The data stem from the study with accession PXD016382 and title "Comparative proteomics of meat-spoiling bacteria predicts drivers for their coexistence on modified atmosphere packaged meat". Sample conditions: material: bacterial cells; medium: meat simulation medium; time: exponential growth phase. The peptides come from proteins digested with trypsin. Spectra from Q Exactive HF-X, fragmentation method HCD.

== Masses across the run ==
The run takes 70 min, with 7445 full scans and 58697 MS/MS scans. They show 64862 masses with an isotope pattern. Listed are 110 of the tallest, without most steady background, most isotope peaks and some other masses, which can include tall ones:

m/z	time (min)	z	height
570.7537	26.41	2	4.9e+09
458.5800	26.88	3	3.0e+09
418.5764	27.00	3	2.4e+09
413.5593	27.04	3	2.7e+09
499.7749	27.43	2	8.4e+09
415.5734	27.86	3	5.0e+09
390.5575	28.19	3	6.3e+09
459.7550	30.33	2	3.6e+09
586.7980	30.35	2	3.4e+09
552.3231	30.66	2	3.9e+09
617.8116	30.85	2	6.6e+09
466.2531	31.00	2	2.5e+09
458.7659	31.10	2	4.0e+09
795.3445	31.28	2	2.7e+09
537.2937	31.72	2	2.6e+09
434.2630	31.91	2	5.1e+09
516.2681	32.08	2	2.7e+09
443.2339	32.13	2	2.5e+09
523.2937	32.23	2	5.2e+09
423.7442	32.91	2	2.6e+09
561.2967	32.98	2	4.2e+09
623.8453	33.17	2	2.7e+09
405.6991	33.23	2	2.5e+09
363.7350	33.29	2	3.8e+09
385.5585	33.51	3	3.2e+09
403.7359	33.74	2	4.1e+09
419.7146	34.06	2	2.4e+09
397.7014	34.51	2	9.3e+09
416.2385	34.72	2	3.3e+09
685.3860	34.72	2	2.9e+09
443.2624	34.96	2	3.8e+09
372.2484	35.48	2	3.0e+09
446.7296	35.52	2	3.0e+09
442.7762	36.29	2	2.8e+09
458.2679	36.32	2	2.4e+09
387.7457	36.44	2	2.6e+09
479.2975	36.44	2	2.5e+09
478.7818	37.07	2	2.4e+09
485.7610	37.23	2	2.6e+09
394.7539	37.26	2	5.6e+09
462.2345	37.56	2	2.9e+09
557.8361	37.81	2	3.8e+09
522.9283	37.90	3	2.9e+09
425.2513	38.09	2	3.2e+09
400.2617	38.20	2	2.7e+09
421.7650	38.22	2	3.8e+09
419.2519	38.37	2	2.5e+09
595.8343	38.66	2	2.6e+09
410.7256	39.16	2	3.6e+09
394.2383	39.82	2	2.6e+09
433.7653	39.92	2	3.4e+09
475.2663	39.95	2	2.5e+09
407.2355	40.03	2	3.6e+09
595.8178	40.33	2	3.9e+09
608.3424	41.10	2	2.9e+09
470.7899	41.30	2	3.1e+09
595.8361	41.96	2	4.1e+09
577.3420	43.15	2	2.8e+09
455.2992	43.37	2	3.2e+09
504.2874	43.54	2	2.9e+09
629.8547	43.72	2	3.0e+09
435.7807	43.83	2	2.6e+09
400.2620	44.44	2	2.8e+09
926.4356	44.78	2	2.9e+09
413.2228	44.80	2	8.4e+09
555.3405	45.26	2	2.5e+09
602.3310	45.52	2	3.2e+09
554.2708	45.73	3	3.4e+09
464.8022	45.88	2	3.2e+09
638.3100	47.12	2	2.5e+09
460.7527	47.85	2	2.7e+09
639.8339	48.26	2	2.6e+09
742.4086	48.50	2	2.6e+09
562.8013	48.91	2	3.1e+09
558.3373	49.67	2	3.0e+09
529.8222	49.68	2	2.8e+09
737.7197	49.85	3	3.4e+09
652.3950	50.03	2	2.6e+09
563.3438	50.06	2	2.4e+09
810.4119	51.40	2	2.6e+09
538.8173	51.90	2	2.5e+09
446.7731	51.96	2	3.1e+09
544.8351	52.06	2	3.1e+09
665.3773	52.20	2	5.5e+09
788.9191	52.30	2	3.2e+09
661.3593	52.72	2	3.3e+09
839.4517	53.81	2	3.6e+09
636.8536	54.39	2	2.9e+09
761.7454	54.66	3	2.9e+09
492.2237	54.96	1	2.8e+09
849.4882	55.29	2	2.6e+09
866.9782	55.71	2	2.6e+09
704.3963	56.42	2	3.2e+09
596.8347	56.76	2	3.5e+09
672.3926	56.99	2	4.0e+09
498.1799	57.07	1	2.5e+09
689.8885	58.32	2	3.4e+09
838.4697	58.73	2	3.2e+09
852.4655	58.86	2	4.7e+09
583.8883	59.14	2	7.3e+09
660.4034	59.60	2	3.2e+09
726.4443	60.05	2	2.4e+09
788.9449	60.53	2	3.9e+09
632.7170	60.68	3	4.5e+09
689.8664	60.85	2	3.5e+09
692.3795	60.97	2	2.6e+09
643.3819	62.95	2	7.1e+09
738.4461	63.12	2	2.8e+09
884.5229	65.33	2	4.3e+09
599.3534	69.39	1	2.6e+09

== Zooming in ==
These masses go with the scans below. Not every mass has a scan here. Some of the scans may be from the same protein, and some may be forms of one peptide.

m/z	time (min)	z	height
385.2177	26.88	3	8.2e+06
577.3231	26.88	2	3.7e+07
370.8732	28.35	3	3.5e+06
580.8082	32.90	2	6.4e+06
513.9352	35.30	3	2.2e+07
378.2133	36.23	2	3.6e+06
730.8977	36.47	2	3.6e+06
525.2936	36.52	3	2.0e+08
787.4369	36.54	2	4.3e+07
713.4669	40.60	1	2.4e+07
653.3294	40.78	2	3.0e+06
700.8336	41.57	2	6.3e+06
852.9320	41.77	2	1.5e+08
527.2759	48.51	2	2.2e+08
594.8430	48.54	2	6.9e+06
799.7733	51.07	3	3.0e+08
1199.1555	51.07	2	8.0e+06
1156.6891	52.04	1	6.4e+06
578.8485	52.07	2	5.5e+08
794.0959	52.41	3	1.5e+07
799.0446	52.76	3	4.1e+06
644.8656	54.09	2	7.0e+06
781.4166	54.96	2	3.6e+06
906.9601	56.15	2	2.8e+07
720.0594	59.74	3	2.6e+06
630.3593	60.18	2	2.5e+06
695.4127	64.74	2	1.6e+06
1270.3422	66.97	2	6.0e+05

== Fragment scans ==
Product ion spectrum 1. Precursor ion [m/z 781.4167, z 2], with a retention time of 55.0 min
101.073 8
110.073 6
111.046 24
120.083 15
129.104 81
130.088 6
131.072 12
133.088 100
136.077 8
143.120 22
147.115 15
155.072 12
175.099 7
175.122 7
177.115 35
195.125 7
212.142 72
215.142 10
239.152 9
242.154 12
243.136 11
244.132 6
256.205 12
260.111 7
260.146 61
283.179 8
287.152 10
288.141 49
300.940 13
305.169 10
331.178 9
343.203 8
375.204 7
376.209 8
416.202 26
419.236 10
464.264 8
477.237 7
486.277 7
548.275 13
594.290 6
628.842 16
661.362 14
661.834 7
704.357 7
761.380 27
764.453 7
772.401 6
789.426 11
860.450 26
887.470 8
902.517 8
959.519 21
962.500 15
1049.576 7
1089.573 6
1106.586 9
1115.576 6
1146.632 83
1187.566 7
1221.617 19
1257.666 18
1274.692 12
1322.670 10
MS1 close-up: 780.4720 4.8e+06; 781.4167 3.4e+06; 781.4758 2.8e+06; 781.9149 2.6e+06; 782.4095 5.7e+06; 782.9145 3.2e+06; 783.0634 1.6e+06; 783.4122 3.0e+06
Possible peptides:
1. (cam)-VMQPFLQLAQSDK [likely, 65%]
2. VM(cam)QPFLQLAQSDK [unlikely, 5%]
Too few site-determining ions to place the modification firmly.
Interpreted peaks (best match): y1 = 147.115, y4 = 477.237, y5 = 548.275, y6 = 661.362, y7 = 789.426, y9 = 1049.576, y10 = 1146.632, y11 = 1274.692, b2 = 288.141, b3 = 416.202, y1-17 = 130.088, y2-18 = 244.132, y11-17 = 1257.666, y11-18^2+ = 628.842, a1 = 129.104, a2 = 260.146, internal-LQ = 242.154, internal-MQ = 260.111, internal-QPFL = 486.277, Q immonium = 101.073, F immonium = 120.083

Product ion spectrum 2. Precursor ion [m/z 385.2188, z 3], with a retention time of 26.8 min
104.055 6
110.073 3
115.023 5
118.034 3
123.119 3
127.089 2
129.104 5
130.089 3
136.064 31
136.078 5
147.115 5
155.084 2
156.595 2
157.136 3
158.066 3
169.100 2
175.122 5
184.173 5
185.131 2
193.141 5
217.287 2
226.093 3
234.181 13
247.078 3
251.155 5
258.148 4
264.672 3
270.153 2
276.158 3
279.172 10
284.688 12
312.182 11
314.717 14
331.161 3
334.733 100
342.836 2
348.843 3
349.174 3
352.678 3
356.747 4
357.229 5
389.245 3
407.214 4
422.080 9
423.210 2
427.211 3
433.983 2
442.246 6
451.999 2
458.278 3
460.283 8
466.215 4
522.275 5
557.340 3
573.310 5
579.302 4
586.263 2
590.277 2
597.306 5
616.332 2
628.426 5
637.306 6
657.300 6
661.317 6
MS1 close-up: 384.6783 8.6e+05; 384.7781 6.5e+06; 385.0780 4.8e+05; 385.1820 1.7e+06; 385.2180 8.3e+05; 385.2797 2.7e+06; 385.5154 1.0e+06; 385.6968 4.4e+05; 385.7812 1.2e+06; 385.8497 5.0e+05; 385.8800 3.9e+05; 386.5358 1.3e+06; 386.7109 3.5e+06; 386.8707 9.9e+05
Possible peptides:
1. LHTTSGPAIEK [probable, 90%]
Interpreted peaks: y1 = 147.115, y2 = 276.158, y3 = 389.245, y4 = 460.283, y5 = 557.340, y5^2+ = 279.172, b2 = 251.155, b6 = 597.306, y1-18 = 129.104, y1-17 = 130.089, y2-18 = 258.148, b5-18 = 522.275, b6-18 = 579.302, H immonium = 110.073

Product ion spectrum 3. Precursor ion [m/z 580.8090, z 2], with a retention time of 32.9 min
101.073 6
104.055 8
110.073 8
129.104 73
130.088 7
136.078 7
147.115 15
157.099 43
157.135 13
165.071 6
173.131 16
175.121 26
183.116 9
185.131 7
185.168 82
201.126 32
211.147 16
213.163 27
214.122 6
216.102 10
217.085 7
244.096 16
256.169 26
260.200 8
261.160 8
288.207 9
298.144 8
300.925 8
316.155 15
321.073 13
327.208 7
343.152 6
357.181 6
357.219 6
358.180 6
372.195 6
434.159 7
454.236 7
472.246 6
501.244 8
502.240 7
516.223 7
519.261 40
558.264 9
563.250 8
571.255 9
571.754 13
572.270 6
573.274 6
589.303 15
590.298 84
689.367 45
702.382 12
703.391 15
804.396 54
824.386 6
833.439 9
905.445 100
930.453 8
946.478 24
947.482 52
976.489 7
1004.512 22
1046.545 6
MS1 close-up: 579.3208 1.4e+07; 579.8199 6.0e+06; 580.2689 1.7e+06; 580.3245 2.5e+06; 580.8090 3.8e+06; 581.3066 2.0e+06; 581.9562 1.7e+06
Possible peptides:
1. GVVTDVASQER [confident, 99%]
Interpreted peaks: y1 = 175.121, y4 = 519.261, y5 = 590.298, y6 = 689.367, y7 = 804.396, y8 = 905.445, y9 = 1004.512, b2 = 157.099, b3 = 256.169, b4 = 357.219, b5 = 472.246, y4-18 = 501.244, y5-17 = 573.274, b5-18 = 454.236, a2 = 129.104, internal-VT-28 = 173.131, internal-VT-18 = 183.116, internal-VT = 201.126, internal-SQ = 216.102, internal-TD = 217.085, internal-VTD-18 = 298.144, internal-VTD = 316.155, Q immonium = 101.073

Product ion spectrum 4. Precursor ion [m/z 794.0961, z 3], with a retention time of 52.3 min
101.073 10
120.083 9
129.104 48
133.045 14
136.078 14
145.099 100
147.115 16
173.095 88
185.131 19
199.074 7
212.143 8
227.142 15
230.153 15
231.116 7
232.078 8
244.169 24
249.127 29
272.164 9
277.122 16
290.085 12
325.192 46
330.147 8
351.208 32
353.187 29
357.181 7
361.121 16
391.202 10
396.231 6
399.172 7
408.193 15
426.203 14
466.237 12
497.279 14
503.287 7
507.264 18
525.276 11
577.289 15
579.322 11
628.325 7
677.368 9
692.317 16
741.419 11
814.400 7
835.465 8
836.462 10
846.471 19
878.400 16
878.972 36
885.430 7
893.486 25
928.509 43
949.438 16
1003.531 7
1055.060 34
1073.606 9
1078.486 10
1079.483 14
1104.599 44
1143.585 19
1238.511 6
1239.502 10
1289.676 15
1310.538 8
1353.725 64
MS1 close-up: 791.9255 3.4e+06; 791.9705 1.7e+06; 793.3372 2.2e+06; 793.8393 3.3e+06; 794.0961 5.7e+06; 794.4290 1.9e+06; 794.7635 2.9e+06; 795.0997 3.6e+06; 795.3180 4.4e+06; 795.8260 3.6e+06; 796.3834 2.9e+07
Possible peptides:
1. TAVN(-nh3)GVVSSTKPLSYGGTVIDGFK [likely, 75%]
Interpreted peaks: y1 = 147.115, y3 = 351.208, y4 = 466.237, y5 = 579.322, y8 = 836.462, y9 = 893.486, y11 = 1143.585, y13 = 1353.725, y13^2+ = 677.368, y14^2+ = 741.419, y17^2+ = 878.972, y18^2+ = 928.509, y21^2+ = 1055.060, y22^2+ = 1104.599, b2 = 173.095, b3 = 272.164, b5 = 426.203, b6 = 525.276, y1-18 = 129.104, b5-18 = 408.193, b6-18 = 507.264, a2 = 145.099, a3 = 244.169, a6 = 497.279, internal-TK-18 = 212.143, internal-TK = 230.153, internal-VN(-nh3)GV = 353.187, F immonium = 120.083, Y immonium = 136.078

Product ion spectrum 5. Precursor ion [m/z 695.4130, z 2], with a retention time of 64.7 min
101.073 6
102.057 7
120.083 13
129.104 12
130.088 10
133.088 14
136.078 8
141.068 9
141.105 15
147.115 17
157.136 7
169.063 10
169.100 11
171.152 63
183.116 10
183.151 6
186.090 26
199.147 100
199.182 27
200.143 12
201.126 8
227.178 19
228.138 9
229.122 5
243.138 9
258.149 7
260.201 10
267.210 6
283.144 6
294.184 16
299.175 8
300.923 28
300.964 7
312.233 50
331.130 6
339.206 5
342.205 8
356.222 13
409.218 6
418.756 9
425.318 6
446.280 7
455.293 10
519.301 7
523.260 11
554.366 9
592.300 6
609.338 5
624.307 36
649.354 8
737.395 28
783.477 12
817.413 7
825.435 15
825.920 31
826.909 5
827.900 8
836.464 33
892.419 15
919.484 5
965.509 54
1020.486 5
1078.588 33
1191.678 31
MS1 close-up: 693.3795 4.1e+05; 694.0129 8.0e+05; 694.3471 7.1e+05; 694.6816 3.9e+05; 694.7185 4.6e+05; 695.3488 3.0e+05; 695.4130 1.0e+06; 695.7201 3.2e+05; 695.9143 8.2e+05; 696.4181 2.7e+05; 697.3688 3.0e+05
Possible peptides:
1. VVLLEVITNDFK [confident, 99%]
Interpreted peaks: y1 = 147.115, y2 = 294.184, y3 = 409.218, y4 = 523.260, y5 = 624.307, y6 = 737.395, y7 = 836.464, y8 = 965.509, y9 = 1078.588, y10 = 1191.678, b2 = 199.147, b3 = 312.233, b4 = 425.318, b5 = 554.366, y1-18 = 129.104, y1-17 = 130.088, a2 = 171.152, internal-LL-28 = 199.182, internal-EV-28 = 201.126, internal-LL = 227.178, internal-EV = 229.122, internal-LE = 243.138, internal-TND = 331.130, internal-LEV = 342.205, internal-LLE = 356.222, internal-VLLE = 455.293, E immonium = 102.057, F immonium = 120.083

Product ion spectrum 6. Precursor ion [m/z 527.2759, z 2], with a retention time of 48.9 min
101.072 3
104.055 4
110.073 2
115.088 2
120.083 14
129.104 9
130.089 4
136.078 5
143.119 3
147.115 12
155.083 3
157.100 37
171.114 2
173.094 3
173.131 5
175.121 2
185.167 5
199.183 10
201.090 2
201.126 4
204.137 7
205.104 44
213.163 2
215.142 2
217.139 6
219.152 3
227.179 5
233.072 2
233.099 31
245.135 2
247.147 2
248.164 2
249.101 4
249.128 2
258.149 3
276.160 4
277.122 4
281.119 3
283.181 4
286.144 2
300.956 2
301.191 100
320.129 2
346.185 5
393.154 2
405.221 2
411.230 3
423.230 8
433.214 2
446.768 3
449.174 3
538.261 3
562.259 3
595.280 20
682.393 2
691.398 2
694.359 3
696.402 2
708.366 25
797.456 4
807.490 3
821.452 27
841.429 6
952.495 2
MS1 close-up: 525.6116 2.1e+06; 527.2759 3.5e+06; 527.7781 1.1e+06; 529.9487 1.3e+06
Possible peptides:
1. TMIIGDFEK [confident, 99%]
Interpreted peaks: y1 = 147.115, y2 = 276.160, y3 = 423.230, y4 = 538.261, y5 = 595.280, y6 = 708.366, y7 = 821.452, y7^2+ = 411.230, y8 = 952.495, b2 = 233.099, b3 = 346.185, y1-18 = 129.104, y1-17 = 130.089, y2-18 = 258.149, y3-18 = 405.221, a2 = 205.104, internal-IG-28 = 143.119, internal-IG = 171.114, internal-II-28 = 199.183, internal-MI-28 = 217.139, internal-II = 227.179, internal-MI = 245.135, internal-FE-28 = 249.128, internal-FE = 277.122, internal-IGD = 286.144, internal-GDF = 320.129, internal-IGDF = 433.214, internal-GDFE = 449.174, M immonium = 104.055, F immonium = 120.083

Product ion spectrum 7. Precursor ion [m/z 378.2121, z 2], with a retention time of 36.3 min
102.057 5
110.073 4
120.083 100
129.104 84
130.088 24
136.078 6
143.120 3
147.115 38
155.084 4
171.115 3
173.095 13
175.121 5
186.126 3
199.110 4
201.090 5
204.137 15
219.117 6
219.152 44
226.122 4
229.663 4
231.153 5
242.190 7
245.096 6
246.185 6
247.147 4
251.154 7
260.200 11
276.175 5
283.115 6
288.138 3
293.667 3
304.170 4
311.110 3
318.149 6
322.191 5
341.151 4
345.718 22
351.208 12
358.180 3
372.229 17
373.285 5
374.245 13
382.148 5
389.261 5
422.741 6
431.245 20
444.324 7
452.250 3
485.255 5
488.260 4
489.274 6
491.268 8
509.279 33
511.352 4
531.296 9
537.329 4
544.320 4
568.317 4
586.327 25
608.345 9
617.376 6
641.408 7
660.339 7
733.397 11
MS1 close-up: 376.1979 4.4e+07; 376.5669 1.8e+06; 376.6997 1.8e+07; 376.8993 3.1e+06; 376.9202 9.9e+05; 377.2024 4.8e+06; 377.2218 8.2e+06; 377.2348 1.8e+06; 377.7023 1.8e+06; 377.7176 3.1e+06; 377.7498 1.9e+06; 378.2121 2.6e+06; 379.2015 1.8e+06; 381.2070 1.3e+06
Possible peptides:
1. FVGTFGK [confident, 99%]
Interpreted peaks: y1 = 147.115, y2 = 204.137, y3 = 351.208, y5 = 509.279, y6 = 608.345, b2 = 247.147, b3 = 304.170, y1-18 = 129.104, y1-17 = 130.088, y2-18 = 186.126, y5-18 = 491.268, a2 = 219.152, a3 = 276.175, F immonium = 120.083

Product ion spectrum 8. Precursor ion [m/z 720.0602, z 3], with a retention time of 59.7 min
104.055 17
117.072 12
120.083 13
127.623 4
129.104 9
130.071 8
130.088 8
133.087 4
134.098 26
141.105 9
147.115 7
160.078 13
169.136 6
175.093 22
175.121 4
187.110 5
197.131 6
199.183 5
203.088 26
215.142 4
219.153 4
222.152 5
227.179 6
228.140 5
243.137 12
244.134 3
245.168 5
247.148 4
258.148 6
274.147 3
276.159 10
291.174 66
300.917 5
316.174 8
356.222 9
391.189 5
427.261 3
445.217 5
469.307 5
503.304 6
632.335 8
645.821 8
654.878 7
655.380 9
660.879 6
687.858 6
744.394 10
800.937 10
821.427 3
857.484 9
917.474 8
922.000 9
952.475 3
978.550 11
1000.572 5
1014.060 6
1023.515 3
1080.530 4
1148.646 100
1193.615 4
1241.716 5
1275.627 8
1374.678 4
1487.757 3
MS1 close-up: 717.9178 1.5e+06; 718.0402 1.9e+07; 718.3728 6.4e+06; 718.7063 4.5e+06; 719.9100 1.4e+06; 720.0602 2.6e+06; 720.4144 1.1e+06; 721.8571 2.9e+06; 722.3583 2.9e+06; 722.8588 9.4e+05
Possible peptides:
1. MALELLLVDDKGLDQIDEK [confident, 99%]
Interpreted peaks: y1 = 147.115, y2 = 276.159, y3 = 391.189, y5 = 632.335, y8 = 917.474, y11 = 1275.627, y12 = 1374.678, y12^2+ = 687.858, y13^2+ = 744.394, y14^2+ = 800.937, y15^2+ = 857.484, y16^2+ = 922.000, y17^2+ = 978.550, y18^2+ = 1014.060, b2 = 203.088, b3 = 316.174, b4 = 445.217, b11 = 1241.716, y1-18 = 129.104, y1-17 = 130.088, y2-18 = 258.148, y2-17^2+ = 130.071, a2 = 175.093, internal-LEL = 356.222, internal-ALEL = 427.261, internal-LELL = 469.307, M immonium = 104.055
Likely also present: FVIGAMTIEAMTR [z=2] - y1 = 175.121, b2 = 247.148, y7 = 821.427, y8 = 952.475, y9 = 1023.515, y10 = 1080.530, y11 = 1193.615

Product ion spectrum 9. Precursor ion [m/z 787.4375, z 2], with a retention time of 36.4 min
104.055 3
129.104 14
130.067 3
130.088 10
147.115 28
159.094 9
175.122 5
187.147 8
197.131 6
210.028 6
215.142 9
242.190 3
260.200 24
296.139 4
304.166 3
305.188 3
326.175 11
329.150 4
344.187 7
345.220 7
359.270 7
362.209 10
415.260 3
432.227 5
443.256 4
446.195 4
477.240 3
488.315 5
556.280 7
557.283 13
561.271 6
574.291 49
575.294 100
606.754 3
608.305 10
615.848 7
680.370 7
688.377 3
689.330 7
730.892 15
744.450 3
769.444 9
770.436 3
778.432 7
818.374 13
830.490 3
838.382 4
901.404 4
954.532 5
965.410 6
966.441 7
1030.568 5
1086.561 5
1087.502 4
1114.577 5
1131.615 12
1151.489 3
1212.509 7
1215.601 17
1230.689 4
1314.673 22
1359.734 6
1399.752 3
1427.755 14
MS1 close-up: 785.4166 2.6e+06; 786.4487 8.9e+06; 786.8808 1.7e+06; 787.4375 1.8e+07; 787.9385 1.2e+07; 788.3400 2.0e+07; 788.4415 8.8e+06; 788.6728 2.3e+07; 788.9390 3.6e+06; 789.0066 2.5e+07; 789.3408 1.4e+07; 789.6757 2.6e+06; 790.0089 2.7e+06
Possible peptides:
1. ITEVTAERGEEVLK [confident, 99%]
Interpreted peaks: y1 = 147.115, y2 = 260.200, y3 = 359.270, y4 = 488.315, y7 = 830.490, y9 = 1030.568, y10 = 1131.615, y11 = 1230.689, y11^2+ = 615.848, y12 = 1359.734, y12^2+ = 680.370, y13^2+ = 730.892, b2 = 215.142, b3 = 344.187, b4 = 443.256, b10 = 1086.561, b11 = 1215.601, b11^2+ = 608.305, b12 = 1314.673, b13 = 1427.755, y1-18 = 129.104, y1-17 = 130.088, y2-18 = 242.190, b2-18 = 197.131, b3-18 = 326.175, a2 = 187.147, a4 = 415.260, p-18^2+ = 778.432

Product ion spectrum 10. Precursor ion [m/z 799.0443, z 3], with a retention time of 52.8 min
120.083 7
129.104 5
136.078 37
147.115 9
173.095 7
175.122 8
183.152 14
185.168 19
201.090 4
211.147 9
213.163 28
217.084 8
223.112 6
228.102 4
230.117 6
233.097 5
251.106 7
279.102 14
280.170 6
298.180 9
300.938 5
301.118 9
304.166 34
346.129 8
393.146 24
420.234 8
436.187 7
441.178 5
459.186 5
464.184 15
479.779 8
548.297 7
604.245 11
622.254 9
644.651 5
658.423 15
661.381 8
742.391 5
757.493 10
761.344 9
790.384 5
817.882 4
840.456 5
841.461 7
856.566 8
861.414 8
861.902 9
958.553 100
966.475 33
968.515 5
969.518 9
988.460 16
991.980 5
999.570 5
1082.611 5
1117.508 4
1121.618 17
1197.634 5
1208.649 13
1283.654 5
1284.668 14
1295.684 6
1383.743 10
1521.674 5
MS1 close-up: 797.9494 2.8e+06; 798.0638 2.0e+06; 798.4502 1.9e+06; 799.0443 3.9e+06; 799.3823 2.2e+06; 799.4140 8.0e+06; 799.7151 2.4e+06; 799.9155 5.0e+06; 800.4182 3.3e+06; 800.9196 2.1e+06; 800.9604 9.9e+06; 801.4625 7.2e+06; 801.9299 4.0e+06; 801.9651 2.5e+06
Possible peptides:
1. YDNAPLSIFEQEPTHYAN(deam)ER [probable, 85%]
Interpreted peaks: y1 = 175.122, y2 = 304.166, y8 = 988.460, y9 = 1117.508, y12 = 1521.674, y13^2+ = 817.882, y16^2+ = 966.475, b2 = 279.102, b3 = 393.146, b4 = 464.184, a2 = 251.106, a4 = 436.187, internal-PLS-18 = 280.170, internal-PLS = 298.180, internal-DNA = 301.118, F immonium = 120.083, Y immonium = 136.078

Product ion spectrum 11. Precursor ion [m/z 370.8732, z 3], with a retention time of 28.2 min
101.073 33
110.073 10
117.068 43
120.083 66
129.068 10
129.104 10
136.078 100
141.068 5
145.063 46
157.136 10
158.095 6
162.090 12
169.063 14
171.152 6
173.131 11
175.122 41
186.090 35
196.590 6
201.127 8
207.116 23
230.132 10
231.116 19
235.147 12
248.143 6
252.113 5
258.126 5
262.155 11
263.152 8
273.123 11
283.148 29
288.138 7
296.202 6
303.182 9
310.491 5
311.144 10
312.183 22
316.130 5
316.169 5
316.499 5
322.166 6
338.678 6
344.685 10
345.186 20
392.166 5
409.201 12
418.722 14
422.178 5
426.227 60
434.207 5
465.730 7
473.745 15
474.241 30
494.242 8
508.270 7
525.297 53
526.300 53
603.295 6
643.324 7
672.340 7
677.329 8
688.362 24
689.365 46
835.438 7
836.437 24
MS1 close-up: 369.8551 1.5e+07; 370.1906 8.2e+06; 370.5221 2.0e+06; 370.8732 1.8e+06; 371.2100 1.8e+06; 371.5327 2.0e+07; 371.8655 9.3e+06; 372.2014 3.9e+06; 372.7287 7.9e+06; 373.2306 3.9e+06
Possible peptides: not identified

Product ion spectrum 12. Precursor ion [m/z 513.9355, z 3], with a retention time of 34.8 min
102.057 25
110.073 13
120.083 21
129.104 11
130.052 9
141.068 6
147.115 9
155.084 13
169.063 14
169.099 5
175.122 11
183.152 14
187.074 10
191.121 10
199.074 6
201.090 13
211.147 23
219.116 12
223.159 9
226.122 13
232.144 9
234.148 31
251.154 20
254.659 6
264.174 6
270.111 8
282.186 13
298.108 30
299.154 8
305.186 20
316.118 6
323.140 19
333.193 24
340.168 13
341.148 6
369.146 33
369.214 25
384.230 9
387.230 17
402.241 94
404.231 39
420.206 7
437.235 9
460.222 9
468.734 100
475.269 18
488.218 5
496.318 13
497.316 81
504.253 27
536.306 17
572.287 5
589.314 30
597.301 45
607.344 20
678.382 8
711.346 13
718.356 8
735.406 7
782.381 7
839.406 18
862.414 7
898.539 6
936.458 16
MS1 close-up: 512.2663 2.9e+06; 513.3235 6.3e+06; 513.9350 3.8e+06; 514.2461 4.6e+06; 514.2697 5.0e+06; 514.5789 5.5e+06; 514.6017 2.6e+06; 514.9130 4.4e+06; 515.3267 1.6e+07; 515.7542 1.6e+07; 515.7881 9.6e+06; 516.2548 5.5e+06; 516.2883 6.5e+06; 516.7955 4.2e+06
Possible peptides:
1. HLWVAAGSENAAGTR [confident, 99%]
Interpreted peaks: y1 = 175.122, y3 = 333.193, y4 = 404.231, y5 = 475.269, y6 = 589.314, y7 = 718.356, y9 = 862.414, b2 = 251.154, b3 = 437.235, b4 = 536.306, b5 = 607.344, b6 = 678.382, b7 = 735.406, y6-17 = 572.287, a2 = 223.159, E immonium = 102.057, H immonium = 110.073
Likely also present: EGEAFAPGANPMHGR [z=3] - b2 = 187.074, y2 = 232.144, b3 = 316.118, y5 = 597.301, y6 = 711.346, y7 = 782.381, y8 = 839.406, y9 = 936.458

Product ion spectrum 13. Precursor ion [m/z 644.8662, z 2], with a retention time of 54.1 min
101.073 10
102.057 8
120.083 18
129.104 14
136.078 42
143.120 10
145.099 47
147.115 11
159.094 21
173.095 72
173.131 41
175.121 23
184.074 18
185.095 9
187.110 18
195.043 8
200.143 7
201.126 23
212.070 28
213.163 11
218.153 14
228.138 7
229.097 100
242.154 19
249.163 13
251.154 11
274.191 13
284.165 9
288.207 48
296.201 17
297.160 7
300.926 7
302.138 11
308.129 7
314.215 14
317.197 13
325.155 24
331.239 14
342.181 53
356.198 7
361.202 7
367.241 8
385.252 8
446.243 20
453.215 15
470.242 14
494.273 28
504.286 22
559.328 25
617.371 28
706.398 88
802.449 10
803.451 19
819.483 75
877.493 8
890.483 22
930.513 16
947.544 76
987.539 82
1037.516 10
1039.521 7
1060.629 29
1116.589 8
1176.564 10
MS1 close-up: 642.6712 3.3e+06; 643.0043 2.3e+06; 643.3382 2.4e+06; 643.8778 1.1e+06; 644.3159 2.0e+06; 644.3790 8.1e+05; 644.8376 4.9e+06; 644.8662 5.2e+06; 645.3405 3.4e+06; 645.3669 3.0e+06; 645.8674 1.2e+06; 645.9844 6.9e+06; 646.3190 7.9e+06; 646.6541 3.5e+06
Possible peptides:
1. NNLQIFIEAAR [confident, 99%]
Interpreted peaks: y1 = 175.121, y3 = 317.197, y4 = 446.243, y5 = 559.328, y6 = 706.398, y7 = 819.483, y8 = 947.544, y9 = 1060.629, b2 = 229.097, b3 = 342.181, b4 = 470.242, y7-17 = 802.449, y8-17 = 930.513, b2-17 = 212.070, b3-17 = 325.155, b4-17 = 453.215, internal-NL-28 = 200.143, internal-NL = 228.138, internal-LQ = 242.154, internal-NLQ = 356.198, Q immonium = 101.073, E immonium = 102.057, F immonium = 120.083
Likely also present: TAEPSWLTDLR [z=2] - b2 = 173.095, y2 = 288.207, b3 = 302.138, y4 = 504.286, y5 = 617.371, y6 = 803.451, y7 = 890.483, y8 = 987.539, y9 = 1116.589

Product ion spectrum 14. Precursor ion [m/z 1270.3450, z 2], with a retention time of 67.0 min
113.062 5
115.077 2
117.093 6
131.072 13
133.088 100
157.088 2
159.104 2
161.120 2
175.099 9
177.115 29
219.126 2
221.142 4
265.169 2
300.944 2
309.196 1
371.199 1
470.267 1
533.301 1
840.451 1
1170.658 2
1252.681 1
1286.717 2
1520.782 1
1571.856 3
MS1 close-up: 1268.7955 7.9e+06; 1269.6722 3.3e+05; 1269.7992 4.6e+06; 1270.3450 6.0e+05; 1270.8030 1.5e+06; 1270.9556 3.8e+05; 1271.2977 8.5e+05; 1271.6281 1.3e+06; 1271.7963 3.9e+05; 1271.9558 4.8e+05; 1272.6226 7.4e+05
Possible peptides: not identified

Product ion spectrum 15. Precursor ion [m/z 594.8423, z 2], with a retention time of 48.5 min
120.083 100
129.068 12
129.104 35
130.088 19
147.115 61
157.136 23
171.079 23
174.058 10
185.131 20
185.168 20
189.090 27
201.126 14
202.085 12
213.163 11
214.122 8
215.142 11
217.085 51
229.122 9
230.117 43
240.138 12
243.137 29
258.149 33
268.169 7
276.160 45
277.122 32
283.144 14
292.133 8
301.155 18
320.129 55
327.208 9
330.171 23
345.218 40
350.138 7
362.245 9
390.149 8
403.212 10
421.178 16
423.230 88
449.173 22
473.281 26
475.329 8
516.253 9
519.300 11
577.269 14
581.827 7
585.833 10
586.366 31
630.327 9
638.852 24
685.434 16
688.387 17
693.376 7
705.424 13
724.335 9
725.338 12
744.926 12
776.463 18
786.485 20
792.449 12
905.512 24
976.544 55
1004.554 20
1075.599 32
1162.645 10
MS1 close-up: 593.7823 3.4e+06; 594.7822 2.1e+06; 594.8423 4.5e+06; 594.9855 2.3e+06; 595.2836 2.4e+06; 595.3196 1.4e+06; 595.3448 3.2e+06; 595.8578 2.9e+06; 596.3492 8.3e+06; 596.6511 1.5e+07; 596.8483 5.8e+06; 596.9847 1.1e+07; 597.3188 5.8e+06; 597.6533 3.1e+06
Possible peptides:
1. IAW(diox)TVLGAPTK [probable, 90%]
Interpreted peaks: y1 = 147.115, y3 = 345.218, y5 = 473.281, y6 = 586.366, y7 = 685.434, y8 = 786.485, y9 = 1004.554, y10 = 1075.599, b2 = 185.131, y1-18 = 129.104, y1-17 = 130.088, y3-18 = 327.208, a2 = 157.136, p-18^2+ = 585.833

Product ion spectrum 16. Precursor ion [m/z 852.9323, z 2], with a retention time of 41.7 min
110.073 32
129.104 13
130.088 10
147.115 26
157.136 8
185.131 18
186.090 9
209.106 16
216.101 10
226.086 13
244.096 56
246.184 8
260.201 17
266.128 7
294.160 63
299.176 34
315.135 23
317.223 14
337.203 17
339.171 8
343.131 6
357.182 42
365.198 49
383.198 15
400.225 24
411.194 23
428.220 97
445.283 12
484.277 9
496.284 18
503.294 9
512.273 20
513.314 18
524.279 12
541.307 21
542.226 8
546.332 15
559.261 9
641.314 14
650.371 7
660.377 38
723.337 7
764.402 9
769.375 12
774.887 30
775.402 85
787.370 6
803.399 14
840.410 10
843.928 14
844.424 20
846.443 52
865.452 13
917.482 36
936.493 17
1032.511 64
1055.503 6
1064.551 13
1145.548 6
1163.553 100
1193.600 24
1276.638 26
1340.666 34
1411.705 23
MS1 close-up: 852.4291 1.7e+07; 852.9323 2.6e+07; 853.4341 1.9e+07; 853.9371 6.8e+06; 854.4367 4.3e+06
Possible peptides:
1. VGHAFEQATNFNELK [confident, 99%]
Interpreted peaks: y1 = 147.115, y2 = 260.201, y4 = 503.294, y6 = 764.402, y7 = 865.452, y8 = 936.493, y9 = 1064.551, y10 = 1193.600, y11 = 1340.666, y12 = 1411.705, y13^2+ = 774.887, y14^2+ = 803.399, b3 = 294.160, b4 = 365.198, b5 = 512.273, b6 = 641.314, b7 = 769.375, b8 = 840.410, b10 = 1055.503, b13^2+ = 723.337, y1-17 = 130.088, a2 = 129.104, a4 = 337.203, a5 = 484.277, p-18^2+ = 843.928, p-17^2+ = 844.424, internal-GHA = 266.128, internal-NEL-18 = 339.171, internal-NEL = 357.182, H immonium = 110.073

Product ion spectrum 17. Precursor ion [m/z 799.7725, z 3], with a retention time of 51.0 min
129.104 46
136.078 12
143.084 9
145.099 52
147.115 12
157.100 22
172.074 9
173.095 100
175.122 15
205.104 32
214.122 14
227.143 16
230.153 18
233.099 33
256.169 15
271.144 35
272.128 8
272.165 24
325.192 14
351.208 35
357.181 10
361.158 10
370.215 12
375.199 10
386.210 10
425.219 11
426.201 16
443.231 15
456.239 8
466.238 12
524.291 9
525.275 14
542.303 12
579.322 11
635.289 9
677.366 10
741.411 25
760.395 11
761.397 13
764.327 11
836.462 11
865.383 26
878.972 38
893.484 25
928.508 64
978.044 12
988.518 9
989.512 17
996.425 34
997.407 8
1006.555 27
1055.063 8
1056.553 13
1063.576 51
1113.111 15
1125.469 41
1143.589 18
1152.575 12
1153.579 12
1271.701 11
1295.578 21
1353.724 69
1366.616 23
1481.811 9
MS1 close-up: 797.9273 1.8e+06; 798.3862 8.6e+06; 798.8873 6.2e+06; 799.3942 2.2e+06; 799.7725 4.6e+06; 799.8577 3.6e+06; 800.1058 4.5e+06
Possible peptides:
1. TAVNGVVSSTKPLSYGGTVIDGFK [confident, 99%]
Interpreted peaks: y1 = 147.115, y3 = 351.208, y4 = 466.238, y5 = 579.322, y8 = 836.462, y9 = 893.484, y10 = 1056.553, y11 = 1143.589, y13 = 1353.724, y13^2+ = 677.366, y14 = 1481.811, y14^2+ = 741.411, y17^2+ = 878.972, y18^2+ = 928.508, y19^2+ = 978.044, y20^2+ = 1006.555, y21^2+ = 1063.576, y22^2+ = 1113.111, b2 = 173.095, b3 = 272.165, b4 = 386.210, b5 = 443.231, b6 = 542.303, y1-18 = 129.104, y21-17^2+ = 1055.063, b5-18 = 425.219, b5-17 = 426.201, b6-18 = 524.291, b6-17 = 525.275, a2 = 145.099, internal-GV = 157.100, internal-NG = 172.074, internal-VN = 214.122, internal-TK = 230.153, internal-GVV = 256.169, internal-VNG = 271.144, internal-VNGV = 370.215, Y immonium = 136.078
Likely also present: TMAGLEMTEEMAER [z=2] - y1 = 175.122, b2 = 233.099, b4 = 361.158, y5 = 635.289, y7 = 865.383, y8 = 996.425, y9 = 1125.469, y11 = 1295.578, y12 = 1366.616

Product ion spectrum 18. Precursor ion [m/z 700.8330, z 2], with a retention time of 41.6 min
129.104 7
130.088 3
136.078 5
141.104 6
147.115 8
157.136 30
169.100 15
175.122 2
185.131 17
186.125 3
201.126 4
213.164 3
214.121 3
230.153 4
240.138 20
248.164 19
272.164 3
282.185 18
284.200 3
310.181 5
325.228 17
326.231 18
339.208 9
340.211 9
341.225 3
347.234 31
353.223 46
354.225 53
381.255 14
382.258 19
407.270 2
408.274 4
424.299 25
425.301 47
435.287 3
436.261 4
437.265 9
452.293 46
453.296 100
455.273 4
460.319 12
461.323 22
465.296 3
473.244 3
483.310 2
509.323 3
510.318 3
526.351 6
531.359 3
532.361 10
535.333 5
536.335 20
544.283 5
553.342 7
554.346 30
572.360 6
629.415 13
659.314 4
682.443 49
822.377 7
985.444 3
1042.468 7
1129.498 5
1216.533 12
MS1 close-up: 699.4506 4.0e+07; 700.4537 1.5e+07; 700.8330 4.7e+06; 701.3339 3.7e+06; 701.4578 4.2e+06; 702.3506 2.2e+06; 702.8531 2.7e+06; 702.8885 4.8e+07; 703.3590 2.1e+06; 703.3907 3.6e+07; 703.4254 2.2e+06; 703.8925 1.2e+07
Possible peptides:
1. ALSSGYYDAYYK [probable, 90%]
Interpreted peaks: y1 = 147.115, y2 = 310.181, y3 = 473.244, y4 = 544.283, y5 = 659.314, y6 = 822.377, y7 = 985.444, y8 = 1042.468, y9 = 1129.498, y10 = 1216.533, b2 = 185.131, b3 = 272.164, y1-18 = 129.104, y1-17 = 130.088, a2 = 157.136, Y immonium = 136.078

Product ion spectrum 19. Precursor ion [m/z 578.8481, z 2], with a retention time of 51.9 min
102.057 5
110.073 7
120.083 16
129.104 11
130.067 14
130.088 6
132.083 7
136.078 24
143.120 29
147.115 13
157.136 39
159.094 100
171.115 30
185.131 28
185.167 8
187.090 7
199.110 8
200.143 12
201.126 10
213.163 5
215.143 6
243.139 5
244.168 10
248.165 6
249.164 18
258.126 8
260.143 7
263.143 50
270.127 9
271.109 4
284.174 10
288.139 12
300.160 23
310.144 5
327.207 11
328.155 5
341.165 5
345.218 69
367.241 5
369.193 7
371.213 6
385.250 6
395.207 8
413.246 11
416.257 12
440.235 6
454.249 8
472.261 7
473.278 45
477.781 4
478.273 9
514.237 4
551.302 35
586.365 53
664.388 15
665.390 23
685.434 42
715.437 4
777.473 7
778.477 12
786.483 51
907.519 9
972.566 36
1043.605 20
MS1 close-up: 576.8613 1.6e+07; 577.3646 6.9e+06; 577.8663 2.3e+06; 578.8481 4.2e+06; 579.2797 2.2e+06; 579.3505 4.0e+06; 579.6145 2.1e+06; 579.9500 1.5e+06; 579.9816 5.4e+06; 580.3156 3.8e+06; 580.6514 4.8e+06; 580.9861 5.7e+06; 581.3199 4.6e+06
Relative to scan 15, the neutral mass is about 31.99 Da lighter. Shared peaks include that scan's b2, y1, y3, y5, y6, y7 and y8. Shifted by that mass: that scan's y9 to 972.566, y10 to 1043.605.
Possible peptides:
1. IAWTVLGAPTK [confident, 99%]
Interpreted peaks: y1 = 147.115, y2 = 248.165, y3 = 345.218, y4 = 416.257, y5 = 473.278, y6 = 586.365, y7 = 685.434, y8 = 786.483, y9 = 972.566, y10 = 1043.605, b2 = 185.131, b3 = 371.213, b4 = 472.261, y1-18 = 129.104, y1-17 = 130.088, y3-18 = 327.207, y9-18^2+ = 477.781, y9-17^2+ = 478.273, b4-18 = 454.249, a2 = 157.136, internal-LG-28 = 143.120, internal-LG = 171.115, internal-VL-28 = 185.167, internal-PT = 199.110, internal-TV = 201.126, internal-VL = 213.163, internal-AW = 258.126, internal-WT-28 = 260.143, internal-WT-18 = 270.127, internal-WT = 288.139, W immonium = 159.094

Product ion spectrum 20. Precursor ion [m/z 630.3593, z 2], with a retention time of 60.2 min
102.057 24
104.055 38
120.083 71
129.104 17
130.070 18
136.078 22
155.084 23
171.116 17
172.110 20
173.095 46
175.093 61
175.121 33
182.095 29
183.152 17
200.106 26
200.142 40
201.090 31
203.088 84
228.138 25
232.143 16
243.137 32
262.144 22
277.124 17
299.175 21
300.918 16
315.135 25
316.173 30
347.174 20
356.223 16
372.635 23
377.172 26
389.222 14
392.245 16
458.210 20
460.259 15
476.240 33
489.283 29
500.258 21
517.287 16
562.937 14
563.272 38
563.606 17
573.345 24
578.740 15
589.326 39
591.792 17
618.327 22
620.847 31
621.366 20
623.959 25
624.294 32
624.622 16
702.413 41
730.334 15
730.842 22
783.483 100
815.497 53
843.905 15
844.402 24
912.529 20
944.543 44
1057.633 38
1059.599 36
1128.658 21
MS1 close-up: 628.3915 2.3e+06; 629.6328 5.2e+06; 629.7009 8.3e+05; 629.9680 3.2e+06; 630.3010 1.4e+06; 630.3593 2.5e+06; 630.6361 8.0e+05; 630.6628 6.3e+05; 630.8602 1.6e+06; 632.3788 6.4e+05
Against scan 8, the neutral mass is about 898.45 Da lighter. The peaks in common include that scan's b2 and b3. Moved by the same mass: scan 8's y11 to 377.172 (y3 here).
Possible peptides:
1. MALELLLVDDK [confident, 99%]
Interpreted peaks: y2 = 262.144, y3 = 377.172, y4 = 476.240, y5 = 589.326, y6 = 702.413, y7 = 815.497, y8 = 944.543, y9 = 1057.633, y10 = 1128.658, b2 = 203.088, b3 = 316.173, y1-18 = 129.104, a2 = 175.093, internal-LEL = 356.223, E immonium = 102.057, M immonium = 104.055

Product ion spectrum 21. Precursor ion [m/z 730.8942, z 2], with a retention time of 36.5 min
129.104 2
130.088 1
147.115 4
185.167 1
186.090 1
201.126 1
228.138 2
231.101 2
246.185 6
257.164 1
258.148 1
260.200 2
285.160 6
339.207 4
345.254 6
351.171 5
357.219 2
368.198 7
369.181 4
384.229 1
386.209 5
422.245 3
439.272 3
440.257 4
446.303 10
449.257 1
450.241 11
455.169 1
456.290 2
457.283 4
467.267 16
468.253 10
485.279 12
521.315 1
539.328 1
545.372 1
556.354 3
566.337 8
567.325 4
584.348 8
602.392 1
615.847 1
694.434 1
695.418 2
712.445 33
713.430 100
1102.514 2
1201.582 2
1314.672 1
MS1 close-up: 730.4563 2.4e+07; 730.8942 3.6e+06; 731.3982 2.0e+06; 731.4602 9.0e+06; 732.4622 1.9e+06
Compared with scan 9, this peptide measures about 113.09 Da lighter. The peaks in common include that scan's y1, y2 and y11^2+. Shifted by that mass: that scan's b3 to 231.101 (b2 here), b11 to 1102.514 (b10 here), b12 to 1201.582 (b11 here), b13 to 1314.672 (b12 here).
Possible peptides:
1. TEVTAERGEEVLK [likely, 65%]
Interpreted peaks: y1 = 147.115, y2 = 260.200, y11^2+ = 615.847, b2 = 231.101, b10 = 1102.514, b11 = 1201.582, b12 = 1314.672, y1-18 = 129.104, y1-17 = 130.088

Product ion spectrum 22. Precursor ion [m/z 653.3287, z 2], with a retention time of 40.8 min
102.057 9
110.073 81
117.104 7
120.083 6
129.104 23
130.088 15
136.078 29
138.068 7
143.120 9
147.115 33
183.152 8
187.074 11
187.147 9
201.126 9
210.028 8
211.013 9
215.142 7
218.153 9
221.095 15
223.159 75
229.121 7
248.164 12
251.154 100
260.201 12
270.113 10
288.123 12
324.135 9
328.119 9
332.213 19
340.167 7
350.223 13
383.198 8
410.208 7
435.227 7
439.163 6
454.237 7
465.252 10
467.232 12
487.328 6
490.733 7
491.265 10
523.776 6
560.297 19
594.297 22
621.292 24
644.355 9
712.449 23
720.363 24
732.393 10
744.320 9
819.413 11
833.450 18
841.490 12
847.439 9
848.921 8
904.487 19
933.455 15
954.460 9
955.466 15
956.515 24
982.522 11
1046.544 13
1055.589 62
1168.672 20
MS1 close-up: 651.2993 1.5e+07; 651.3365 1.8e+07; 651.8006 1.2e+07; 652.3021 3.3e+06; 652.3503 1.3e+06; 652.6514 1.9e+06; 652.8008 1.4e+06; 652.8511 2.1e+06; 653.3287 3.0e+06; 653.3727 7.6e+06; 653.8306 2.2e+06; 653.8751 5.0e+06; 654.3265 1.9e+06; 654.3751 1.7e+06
Possible peptides:
1. DAHDLETLYTK [likely, 75%]
Interpreted peaks: y1 = 147.115, y2 = 248.164, y8 = 982.522, y9^2+ = 560.297, b2 = 187.074, b3 = 324.135, b4 = 439.163, y1-18 = 129.104, y1-17 = 130.088, E immonium = 102.057, H immonium = 110.073, Y immonium = 136.078

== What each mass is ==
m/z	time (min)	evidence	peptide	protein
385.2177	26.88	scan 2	LHTTSGPAIEK	ruvB
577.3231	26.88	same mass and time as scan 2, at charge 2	LHTTSGPAIEK	ruvB
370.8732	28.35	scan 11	not assigned	-
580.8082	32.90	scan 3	GVVTDVASQER	Uncharacterized protein (A0A2X0Q685)
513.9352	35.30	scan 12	HLWVAAGSENAAGTR	Aminopeptidase (A0A1D2LEI0)
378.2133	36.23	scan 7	FVGTFGK	Putative membrane protein (A0A2X0RVV5)
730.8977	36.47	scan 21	TEVTAERGEEVLK (uncertain)	Aminopeptidase (A0A1D2LEI0), if the peptide is right
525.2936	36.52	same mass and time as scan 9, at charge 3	ITEVTAERGEEVLK	Aminopeptidase (A0A1D2LEI0)
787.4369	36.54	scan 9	ITEVTAERGEEVLK	Aminopeptidase (A0A1D2LEI0)
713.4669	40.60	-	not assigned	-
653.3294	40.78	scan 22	DAHDLETLYTK (uncertain)	gatA, if the peptide is right
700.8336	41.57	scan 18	ALSSGYYDAYYK	gatA
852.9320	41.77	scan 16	VGHAFEQATNFNELK	gatA
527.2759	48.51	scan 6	TMIIGDFEK	gatA
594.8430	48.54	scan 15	IAW(diox)TVLGAPTK	Aminopeptidase (A0A1D2LEI0)
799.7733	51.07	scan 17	TAVNGVVSSTKPLSYGGTVIDGFK	Aminopeptidase (A0A1D2LEI0)
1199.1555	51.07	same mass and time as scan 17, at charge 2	TAVNGVVSSTKPLSYGGTVIDGFK	Aminopeptidase (A0A1D2LEI0)
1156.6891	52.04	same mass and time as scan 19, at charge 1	IAWTVLGAPTK	Aminopeptidase (A0A1D2LEI0)
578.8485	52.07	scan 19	IAWTVLGAPTK	Aminopeptidase (A0A1D2LEI0)
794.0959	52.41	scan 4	TAVN(-nh3)GVVSSTKPLSYGGTVIDGFK (uncertain)	Aminopeptidase (A0A1D2LEI0), if the peptide is right
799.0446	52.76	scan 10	YDNAPLSIFEQEPTHYAN(deam)ER	Aminopeptidase (A0A1D2LEI0)
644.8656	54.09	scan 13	NNLQIFIEAAR	ruvB
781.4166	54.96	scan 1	(cam)-VMQPFLQLAQSDK (uncertain)	Aminopeptidase (A0A1D2LEI0), if the peptide is right
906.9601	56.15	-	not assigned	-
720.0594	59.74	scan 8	MALELLLVDDKGLDQIDEK	ruvB
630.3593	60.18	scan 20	MALELLLVDDK	ruvB
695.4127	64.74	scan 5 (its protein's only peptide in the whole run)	VVLLEVITNDFK	DUF2087 domain-containing protein (A0A1D2LHE1) (rests on one peptide)
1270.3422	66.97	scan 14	not assigned	-

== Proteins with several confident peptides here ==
- Scans 2, 8, 13 and 20: 4 peptides of Holliday junction branch migration complex subunit RuvB (ruvB, A0A1D2KC19). These scans cover residues 37-47, 81-91 and 247-265 of its 331 residues.
- Scans 6, 16 and 18: 3 peptides of Glutamyl-tRNA(Gln) amidotransferase subunit A (gatA, A0A1D2L951). These scans cover residues 363-374, 381-389 and 466-480 of its 483 residues. Scan 22 may belong here too.
- Scans 9, 10, 12, 15, 17 and 19: 5 peptides of Aminopeptidase (CNY62_08700, A0A1D2LEI0). These scans cover residues 69-88, 140-150, 227-241, 258-281 and 289-302 of its 410 residues. Scans 1, 4 and 21 may belong here too.